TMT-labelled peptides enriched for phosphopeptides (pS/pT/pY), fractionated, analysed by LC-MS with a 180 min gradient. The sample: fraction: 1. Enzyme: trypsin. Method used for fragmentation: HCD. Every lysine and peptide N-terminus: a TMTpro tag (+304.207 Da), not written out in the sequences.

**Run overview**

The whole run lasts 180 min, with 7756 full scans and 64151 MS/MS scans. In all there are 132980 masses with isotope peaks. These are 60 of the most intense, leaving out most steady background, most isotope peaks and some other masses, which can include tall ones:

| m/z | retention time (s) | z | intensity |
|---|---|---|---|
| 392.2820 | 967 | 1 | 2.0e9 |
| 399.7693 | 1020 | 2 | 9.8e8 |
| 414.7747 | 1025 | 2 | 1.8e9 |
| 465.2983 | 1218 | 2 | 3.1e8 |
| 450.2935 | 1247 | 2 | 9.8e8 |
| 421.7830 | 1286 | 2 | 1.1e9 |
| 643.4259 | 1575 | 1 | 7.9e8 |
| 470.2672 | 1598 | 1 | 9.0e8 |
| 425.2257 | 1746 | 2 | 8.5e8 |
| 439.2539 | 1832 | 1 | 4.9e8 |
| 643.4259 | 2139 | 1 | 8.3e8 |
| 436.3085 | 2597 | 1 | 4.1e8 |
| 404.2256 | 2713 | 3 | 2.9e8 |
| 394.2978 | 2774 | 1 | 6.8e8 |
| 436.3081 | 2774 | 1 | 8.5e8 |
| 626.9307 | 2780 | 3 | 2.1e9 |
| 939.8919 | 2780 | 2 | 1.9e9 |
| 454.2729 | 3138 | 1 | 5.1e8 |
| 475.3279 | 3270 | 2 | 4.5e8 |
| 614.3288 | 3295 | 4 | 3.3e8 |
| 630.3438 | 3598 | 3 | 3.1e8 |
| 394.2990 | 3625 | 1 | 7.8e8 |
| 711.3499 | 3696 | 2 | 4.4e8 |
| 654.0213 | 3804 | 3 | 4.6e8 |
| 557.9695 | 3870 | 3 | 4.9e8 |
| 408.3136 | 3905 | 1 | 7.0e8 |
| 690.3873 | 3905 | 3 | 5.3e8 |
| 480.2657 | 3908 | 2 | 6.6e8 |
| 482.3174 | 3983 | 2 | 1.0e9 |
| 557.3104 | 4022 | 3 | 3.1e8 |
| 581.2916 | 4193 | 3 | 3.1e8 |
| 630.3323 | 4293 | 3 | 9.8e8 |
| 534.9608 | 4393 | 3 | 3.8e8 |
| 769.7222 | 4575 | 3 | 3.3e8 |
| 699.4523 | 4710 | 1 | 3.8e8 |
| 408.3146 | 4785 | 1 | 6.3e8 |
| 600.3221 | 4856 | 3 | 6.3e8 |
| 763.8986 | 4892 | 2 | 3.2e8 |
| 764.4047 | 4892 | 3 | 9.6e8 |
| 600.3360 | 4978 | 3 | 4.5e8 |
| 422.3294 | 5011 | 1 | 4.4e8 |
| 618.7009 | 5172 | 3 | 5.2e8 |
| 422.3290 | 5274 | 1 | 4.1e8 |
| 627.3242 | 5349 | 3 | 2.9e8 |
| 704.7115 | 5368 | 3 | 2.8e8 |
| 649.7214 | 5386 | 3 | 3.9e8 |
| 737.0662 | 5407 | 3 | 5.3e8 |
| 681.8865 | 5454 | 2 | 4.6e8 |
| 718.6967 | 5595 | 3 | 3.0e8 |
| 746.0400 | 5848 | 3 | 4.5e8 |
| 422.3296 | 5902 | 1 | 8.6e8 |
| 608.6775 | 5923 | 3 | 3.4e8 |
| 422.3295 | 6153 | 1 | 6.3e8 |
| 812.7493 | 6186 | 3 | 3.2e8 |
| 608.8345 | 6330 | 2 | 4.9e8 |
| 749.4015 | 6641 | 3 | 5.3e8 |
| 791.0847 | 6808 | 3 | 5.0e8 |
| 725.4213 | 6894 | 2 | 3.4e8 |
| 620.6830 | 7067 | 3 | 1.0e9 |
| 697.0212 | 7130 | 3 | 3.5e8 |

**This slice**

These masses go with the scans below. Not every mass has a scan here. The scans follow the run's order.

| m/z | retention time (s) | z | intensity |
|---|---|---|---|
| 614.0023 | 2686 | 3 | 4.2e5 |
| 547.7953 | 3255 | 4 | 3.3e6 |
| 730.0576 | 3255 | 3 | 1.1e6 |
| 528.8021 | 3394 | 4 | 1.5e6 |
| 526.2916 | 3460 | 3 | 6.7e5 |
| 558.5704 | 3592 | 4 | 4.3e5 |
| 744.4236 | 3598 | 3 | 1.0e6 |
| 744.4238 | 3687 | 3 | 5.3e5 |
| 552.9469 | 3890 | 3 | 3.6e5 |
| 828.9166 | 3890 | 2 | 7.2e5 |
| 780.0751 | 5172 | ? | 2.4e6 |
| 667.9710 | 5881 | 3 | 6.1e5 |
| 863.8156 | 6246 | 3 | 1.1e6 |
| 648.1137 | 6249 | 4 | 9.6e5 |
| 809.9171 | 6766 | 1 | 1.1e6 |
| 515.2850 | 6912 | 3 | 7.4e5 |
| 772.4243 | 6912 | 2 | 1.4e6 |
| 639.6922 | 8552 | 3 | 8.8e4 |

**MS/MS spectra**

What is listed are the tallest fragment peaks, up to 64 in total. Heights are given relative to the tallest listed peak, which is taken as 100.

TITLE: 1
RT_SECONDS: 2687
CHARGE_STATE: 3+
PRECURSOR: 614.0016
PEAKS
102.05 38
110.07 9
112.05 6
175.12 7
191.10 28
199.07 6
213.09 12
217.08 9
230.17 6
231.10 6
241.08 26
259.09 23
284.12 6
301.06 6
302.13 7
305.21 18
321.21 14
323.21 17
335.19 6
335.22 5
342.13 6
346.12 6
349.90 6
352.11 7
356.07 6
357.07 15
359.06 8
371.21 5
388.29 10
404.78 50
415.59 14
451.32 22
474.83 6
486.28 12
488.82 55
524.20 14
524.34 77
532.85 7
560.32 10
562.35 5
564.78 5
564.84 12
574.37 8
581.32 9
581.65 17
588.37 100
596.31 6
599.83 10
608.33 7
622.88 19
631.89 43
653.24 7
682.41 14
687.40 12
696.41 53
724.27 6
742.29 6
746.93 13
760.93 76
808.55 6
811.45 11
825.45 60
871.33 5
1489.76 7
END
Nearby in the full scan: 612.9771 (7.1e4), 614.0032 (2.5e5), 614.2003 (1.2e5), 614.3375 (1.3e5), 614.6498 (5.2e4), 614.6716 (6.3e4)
Likeliest peptide: AKPAAQSEEETA
ID confidence: 99%
Peak identities:
588.37 b6 2+
524.34 b5 2+
760.93 b9 2+
825.45 b10 2+
488.82 b4 2+
696.41 b8 2+
404.78 b2 2+
631.89 b7 2+
102.05 imm. E
191.10 y2
241.08 internal EE-H2O
259.09 internal EE
622.88 b7-H2O 2+
305.21 tag ion
687.40 b8-H2O 2+
213.09 internal ET-H2O
217.08 internal SE
302.13 y3-H2O
346.12 internal SEE
199.07 internal SE-H2O
808.55 b2
231.10 internal ET

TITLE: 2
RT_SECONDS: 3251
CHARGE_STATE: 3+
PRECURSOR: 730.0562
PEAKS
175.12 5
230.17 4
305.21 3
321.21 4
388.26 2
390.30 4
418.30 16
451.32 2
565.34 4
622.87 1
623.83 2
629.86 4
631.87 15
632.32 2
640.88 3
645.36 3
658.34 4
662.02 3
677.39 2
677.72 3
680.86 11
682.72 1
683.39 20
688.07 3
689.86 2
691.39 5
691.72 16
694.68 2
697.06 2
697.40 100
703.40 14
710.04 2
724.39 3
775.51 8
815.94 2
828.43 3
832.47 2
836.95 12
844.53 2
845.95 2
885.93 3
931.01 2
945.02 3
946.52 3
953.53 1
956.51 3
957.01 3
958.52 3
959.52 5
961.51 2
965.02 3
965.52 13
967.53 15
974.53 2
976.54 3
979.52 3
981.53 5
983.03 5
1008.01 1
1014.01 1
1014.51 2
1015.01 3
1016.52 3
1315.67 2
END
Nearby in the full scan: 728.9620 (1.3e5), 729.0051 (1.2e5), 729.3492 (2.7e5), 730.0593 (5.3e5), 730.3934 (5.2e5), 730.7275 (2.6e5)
Likeliest peptide: LPTSEEERS[+79.9663]PAKR
ID confidence: 99%
Peak identities:
697.40 precursor-H3PO4 3+
418.30 b1
836.95 y12-H3PO4 2+
775.51 y4
175.12 y1
565.34 y7-H3PO4 2+
390.30 a1
658.34 b9-H3PO4 2+
629.86 y8-H3PO4 2+
305.21 tag ion
885.93 y12 2+
724.39 precursor-NH3 3+
961.51 b6
623.83 b8 2+
844.53 y5-H3PO4
388.26 y4 2+
832.47 b5
1315.67 b9-H3PO4

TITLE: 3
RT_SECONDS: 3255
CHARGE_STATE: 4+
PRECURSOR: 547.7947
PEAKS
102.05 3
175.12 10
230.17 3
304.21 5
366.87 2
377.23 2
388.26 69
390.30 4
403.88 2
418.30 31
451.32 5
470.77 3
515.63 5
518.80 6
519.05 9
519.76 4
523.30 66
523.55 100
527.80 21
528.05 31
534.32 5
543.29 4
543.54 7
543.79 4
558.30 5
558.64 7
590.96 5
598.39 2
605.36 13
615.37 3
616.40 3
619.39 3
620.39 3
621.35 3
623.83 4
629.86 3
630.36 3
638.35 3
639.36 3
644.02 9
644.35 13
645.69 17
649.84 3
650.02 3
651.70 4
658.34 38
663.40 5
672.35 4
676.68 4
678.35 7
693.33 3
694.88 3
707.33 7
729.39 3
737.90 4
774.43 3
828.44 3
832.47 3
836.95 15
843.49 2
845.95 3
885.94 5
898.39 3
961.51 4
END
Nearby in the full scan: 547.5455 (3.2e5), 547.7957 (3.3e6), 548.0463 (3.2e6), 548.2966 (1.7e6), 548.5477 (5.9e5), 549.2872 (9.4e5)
Same neutral mass as scan 2, at another charge and at about the same time. The peaks in common include scan 2's b1, b5, b6, b8 2+, y1, y4 2+ and y12 2+.
Likeliest peptide: LPTSEEERS[+79.9663]PAKR
ID confidence: 99%
Peak identities:
523.55 precursor-H3PO4 4+ iso1
388.26 y4 2+
523.30 precursor-H3PO4 4+
658.34 b9-H3PO4 2+
418.30 b1
836.95 y12-H3PO4 2+
175.12 y1
707.33 b9 2+
543.54 precursor-NH3 4+
590.96 y12 3+
304.21 y2 2+
885.94 y12 2+
623.83 b8 2+
543.79 precursor-NH3 4+ iso1
390.30 a1
543.29 precursor-H2O 4+
737.90 y10-H3PO4 2+
961.51 b6
630.36 y8-H3PO4 2+ iso1
832.47 b5
102.05 imm. E
629.86 y8-H3PO4 2+
616.40 b3
366.87 y6 3+
598.39 b3-H2O

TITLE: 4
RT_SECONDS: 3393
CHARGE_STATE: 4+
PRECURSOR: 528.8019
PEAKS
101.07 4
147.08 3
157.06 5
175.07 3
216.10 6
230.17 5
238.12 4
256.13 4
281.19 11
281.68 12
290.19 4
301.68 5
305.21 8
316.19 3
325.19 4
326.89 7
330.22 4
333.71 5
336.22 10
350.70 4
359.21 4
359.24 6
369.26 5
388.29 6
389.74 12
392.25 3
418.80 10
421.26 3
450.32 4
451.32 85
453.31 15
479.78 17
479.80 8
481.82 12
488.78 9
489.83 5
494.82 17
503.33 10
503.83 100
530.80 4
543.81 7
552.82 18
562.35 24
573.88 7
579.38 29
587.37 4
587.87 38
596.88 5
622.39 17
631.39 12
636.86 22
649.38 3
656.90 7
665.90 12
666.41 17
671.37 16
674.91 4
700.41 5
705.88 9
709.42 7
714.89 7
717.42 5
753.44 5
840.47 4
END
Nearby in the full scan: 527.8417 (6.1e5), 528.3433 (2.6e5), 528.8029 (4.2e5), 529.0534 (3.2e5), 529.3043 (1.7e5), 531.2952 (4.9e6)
Likeliest peptide: KVS[+79.9663]TPASSSQK
ID confidence: 80%
Competing matches: KVST[+79.9663]PASSSQK, 15%
Localization is not certain.
Peak identities (top candidate):
503.83 b4-H3PO4 2+
451.32 y1
587.87 b6-H3PO4 2+
579.38 y2
562.35 y2-NH3
636.86 b6 2+
552.82 b4 2+
666.41 y3
671.37 b7-H2O 2+
453.31 b3-H3PO4 2+
631.39 b7-H3PO4 2+
281.68 y2-NH3 2+
418.80 b2 2+
305.21 tag ion
714.89 b8-H2O 2+
543.81 b4-H2O 2+
216.10 internal SQ
333.71 y3 2+
753.44 y4
157.06 internal SS-H2O
369.26 b1 2+
290.19 y2 2+
674.91 b8-H3PO4 2+
238.12 internal PAS-H2O
840.47 y5
101.07 imm. Q
256.13 internal PAS
325.19 y3-NH3 2+
649.38 y3-NH3
147.08 internal SS-CO
175.07 internal SS

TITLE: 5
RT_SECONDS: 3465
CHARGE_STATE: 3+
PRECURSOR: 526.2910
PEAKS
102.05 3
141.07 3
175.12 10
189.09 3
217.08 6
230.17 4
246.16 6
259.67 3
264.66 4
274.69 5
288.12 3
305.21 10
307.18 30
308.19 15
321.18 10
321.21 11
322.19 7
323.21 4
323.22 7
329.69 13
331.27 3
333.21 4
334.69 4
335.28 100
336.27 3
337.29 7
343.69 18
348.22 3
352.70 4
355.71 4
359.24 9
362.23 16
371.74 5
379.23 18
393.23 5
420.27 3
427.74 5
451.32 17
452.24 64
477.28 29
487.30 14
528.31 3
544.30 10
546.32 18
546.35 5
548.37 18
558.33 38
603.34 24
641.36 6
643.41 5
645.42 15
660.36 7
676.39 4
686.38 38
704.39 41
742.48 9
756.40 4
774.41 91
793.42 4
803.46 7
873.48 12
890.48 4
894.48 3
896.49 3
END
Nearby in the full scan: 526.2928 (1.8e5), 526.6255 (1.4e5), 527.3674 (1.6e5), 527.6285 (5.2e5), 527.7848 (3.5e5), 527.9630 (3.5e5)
Likeliest peptide: GPSGTVSEAQLAR
ID confidence: 99%
Peak identities:
774.41 y7
704.39 b5
686.38 b5-H2O
558.33 y5
603.34 b4
546.32 b3
362.23 b1
487.30 y4
873.48 y8
305.21 tag ion
175.12 y1
359.24 y3
803.46 b6
246.16 y2
676.39 a5
756.40 y7-H2O
288.12 internal SEA
102.05 imm. E
528.31 b3-H2O

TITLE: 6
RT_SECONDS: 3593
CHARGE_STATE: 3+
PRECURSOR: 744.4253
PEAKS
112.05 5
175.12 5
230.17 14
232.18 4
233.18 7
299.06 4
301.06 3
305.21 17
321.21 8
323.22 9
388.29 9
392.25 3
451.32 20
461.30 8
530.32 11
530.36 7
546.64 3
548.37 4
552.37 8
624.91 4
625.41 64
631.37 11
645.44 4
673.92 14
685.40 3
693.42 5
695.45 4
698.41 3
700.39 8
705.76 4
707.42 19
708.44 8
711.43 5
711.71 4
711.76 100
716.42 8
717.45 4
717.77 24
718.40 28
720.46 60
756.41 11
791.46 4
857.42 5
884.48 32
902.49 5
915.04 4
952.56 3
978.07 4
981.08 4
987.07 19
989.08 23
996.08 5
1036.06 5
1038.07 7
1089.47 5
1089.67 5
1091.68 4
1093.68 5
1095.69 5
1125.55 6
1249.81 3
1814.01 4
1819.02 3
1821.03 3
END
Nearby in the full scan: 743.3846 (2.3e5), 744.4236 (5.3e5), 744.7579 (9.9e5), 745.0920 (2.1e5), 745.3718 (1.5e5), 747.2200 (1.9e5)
Likeliest peptide: PQTSPS[+79.9663]PKPATK
ID confidence: 98%
Peak identities:
711.76 precursor-H3PO4 3+
625.41 y6 2+
720.46 y4
884.48 b6-H3PO4
718.40 b4
451.32 y1
707.42 b8-H3PO4 2+
305.21 tag ion
530.32 b2
756.41 b8 2+
631.37 b3
708.44 y8-H3PO4 2+
552.37 y2
700.39 b4-H2O
530.36 internal PK
791.46 b10-H3PO4 2+
1249.81 y6

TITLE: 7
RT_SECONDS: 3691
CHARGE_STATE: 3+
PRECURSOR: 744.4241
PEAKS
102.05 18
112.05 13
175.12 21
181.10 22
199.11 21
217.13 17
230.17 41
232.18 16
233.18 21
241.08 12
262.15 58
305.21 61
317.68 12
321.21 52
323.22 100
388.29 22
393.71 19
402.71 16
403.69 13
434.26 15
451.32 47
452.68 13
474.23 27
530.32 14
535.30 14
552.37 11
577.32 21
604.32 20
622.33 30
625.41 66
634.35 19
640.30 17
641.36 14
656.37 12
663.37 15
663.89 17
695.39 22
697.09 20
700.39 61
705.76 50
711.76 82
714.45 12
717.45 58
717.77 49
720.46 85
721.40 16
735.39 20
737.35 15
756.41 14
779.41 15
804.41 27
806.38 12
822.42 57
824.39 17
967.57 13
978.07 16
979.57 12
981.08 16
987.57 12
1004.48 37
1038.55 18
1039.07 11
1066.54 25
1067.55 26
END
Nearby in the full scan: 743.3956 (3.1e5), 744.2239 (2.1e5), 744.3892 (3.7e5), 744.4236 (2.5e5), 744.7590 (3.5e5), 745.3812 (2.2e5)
Same precursor as scan 6, but 2 min later. A modification may sit on another residue here, which would move the fragments between the two sites. Shared peaks include scan 6's b2, b8 2+, y1, y2, y4 and y6 2+.
Likeliest peptide: PQTS[+79.9663]PSPKPATK
ID confidence: 90%
Competing matches: PQT[+79.9663]SPSPKPATK, 5%
Localization is not certain.
Peak identities (top candidate):
720.46 y4
711.76 precursor-H3PO4 3+
625.41 y6 2+
305.21 tag ion
700.39 b4-H3PO4
717.45 y8 2+
451.32 y1
530.32 b2
756.41 b8 2+
714.45 internal PSPK
552.37 y2

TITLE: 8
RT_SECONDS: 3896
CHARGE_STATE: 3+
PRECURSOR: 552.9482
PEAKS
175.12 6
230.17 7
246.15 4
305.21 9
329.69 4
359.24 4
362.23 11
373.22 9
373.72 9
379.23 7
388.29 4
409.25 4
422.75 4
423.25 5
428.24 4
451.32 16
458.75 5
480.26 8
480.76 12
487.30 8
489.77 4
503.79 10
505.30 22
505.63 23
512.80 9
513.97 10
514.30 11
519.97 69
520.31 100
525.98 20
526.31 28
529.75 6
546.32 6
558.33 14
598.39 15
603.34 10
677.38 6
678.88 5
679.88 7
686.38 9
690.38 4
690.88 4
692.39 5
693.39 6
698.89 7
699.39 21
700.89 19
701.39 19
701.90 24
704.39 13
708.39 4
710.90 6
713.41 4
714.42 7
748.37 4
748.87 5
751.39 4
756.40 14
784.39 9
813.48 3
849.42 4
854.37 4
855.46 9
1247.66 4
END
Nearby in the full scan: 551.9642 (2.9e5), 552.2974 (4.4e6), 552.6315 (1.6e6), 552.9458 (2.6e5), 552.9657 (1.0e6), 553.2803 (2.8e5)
Against scan 5, this peptide measures about 79.97 Da heavier. The peaks in common include scan 5's b3, b4, b5, y1, y2, y3, y4 and y5. Moved by the same mass: that scan's y7 to 854.37.
Likeliest peptide: GPSGTVS[+79.9663]EAQLAR
ID confidence: 99%
Peak identities:
558.33 y5
756.40 y7-H3PO4
704.39 b5
362.23 b1
603.34 b4
686.38 b5-H2O
305.21 tag ion
855.46 y8-H3PO4
487.30 y4
546.32 b3
175.12 y1
246.15 y2
359.24 y3
854.37 y7
428.24 y8-H3PO4 2+

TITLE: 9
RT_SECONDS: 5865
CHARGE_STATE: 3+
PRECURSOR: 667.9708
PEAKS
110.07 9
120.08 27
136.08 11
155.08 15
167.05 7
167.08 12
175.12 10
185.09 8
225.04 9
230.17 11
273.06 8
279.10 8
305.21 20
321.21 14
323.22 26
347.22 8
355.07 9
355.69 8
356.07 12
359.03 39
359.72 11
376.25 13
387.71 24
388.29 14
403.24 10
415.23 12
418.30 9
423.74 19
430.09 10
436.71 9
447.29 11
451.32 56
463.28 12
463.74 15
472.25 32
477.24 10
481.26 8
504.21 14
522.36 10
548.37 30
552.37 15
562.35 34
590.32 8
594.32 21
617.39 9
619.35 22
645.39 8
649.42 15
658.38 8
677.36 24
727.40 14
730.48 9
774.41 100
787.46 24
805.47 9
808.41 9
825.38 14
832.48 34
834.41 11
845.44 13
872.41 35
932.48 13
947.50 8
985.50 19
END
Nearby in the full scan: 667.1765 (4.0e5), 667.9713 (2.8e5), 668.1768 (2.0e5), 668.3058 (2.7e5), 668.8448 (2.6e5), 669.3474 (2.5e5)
Likeliest peptide: LS[+79.9663]NGS[+79.9663]FSAPSLTNSR
ID confidence: 95%
Peak identities:
774.41 y7
120.08 imm. F
677.36 y6
387.71 y7 2+
305.21 tag ion
825.38 b5-H3PO4
845.44 y8
932.48 y9
175.12 y1
477.24 y4
418.30 b1
590.32 y5
658.38 b4-H3PO4

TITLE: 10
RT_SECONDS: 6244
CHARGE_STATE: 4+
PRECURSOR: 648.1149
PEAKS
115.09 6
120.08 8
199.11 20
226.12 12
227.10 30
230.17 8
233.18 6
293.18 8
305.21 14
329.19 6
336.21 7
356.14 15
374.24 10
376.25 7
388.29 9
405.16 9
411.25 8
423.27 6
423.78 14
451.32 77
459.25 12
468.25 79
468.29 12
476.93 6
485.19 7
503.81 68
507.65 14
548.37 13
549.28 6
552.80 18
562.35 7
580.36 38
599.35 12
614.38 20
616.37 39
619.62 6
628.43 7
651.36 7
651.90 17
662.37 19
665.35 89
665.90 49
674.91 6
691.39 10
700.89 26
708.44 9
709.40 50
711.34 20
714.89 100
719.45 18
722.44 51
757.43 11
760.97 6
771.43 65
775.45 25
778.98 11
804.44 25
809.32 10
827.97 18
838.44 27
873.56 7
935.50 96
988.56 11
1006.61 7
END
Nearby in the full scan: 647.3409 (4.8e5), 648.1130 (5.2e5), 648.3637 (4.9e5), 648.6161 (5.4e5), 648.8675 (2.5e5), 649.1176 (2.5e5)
Likeliest peptide: KES[+79.9663]APQVLLPEEEK
ID confidence: 98%
Peak identities:
714.89 b7 2+
935.50 y5
665.35 b6 2+
468.25 y5 2+
451.32 y1
503.81 b4-H3PO4 2+
771.43 b8 2+
722.44 b8-H3PO4 2+
709.40 y3
665.90 b7-H3PO4 2+
616.37 b6-H3PO4 2+
580.36 y2
227.10 internal PE
838.44 y4
199.11 internal PE-CO
827.97 b9 2+
552.80 b4 2+
356.14 internal PEE
305.21 tag ion
226.12 internal PQ
468.29 b3-H3PO4 2+
459.25 y5-H2O 2+
778.98 b9-H3PO4 2+
691.39 y3-H2O
485.19 internal PEEE
1006.61 b4-H3PO4
562.35 y2-H2O

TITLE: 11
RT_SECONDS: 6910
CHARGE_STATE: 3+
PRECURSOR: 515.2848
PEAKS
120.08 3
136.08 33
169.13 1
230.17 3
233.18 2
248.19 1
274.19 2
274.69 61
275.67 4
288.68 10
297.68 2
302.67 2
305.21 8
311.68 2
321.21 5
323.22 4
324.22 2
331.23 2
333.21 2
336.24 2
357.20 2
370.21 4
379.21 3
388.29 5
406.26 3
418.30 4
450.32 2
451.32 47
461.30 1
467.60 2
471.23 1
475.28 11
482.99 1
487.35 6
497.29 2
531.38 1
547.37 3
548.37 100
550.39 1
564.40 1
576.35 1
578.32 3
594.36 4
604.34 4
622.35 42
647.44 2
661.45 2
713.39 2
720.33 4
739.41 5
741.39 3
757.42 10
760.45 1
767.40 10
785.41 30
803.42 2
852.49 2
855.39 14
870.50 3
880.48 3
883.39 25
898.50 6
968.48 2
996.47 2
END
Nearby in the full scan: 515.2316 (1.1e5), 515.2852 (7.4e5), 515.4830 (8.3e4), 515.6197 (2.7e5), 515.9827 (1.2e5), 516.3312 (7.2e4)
Likeliest peptide: TS[+79.9663]FYLPK
ID confidence: 98%
Peak identities:
548.37 y2
274.69 y2 2+
451.32 y1
622.35 b3-H3PO4
136.08 imm. Y
785.41 b4-H3PO4
883.39 b4
855.39 a4
475.28 b2-H3PO4
305.21 tag ion
898.50 b5-H3PO4
720.33 b3
406.26 b1
120.08 imm. F
331.23 y3 2+
996.47 b5
661.45 y3
968.48 a5

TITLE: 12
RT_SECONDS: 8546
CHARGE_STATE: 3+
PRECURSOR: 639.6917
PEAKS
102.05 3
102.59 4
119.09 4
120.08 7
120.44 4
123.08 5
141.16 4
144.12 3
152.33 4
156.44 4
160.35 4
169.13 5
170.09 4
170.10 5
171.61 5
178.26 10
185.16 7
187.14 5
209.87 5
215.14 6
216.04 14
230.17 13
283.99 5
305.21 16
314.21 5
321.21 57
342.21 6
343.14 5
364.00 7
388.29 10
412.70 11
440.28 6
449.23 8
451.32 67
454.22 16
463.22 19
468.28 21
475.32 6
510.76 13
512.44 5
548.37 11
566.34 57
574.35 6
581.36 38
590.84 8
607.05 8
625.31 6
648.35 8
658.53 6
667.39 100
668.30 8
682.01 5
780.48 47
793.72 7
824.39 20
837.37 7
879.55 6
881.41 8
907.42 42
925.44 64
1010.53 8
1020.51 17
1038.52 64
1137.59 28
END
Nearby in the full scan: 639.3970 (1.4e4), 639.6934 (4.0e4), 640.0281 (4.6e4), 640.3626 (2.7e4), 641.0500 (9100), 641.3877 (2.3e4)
Likeliest peptide: YLY[+79.9663]TLVITDK
ID confidence: 99%
Peak identities:
667.39 y3
451.32 y1
925.44 b4
1038.52 b5
566.34 y2
780.48 y4
907.42 b4-H2O
581.36 b2
1137.59 b6
468.28 b1
824.39 b3
1020.51 b5-H2O
305.21 tag ion
216.04 imm. Y(ph)
1010.53 a5
879.55 y5
440.28 y5 2+
215.14 internal TL
314.21 internal TLV
187.14 internal TL-CO

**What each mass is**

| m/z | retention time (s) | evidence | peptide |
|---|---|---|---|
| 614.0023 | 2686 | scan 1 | AKPAAQSEEETA |
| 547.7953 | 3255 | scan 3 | LPTSEEERS[+79.9663]PAKR |
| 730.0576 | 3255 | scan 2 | LPTSEEERS[+79.9663]PAKR |
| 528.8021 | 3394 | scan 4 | KVS[+79.9663]TPASSSQK (site uncertain) |
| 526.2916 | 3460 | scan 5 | GPSGTVSEAQLAR |
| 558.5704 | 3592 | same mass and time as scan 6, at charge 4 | PQTSPS[+79.9663]PKPATK |
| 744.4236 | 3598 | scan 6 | PQTSPS[+79.9663]PKPATK |
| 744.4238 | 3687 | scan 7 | PQTS[+79.9663]PSPKPATK (site uncertain) |
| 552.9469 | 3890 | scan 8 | GPSGTVS[+79.9663]EAQLAR |
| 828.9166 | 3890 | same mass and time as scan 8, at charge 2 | GPSGTVS[+79.9663]EAQLAR |
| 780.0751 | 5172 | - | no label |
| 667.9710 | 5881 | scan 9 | LS[+79.9663]NGS[+79.9663]FSAPSLTNSR |
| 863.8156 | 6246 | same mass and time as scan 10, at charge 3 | KES[+79.9663]APQVLLPEEEK |
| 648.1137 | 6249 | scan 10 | KES[+79.9663]APQVLLPEEEK |
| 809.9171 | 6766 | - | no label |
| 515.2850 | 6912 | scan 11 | TS[+79.9663]FYLPK |
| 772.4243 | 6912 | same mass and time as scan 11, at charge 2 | TS[+79.9663]FYLPK |
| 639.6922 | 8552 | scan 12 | YLY[+79.9663]TLVITDK |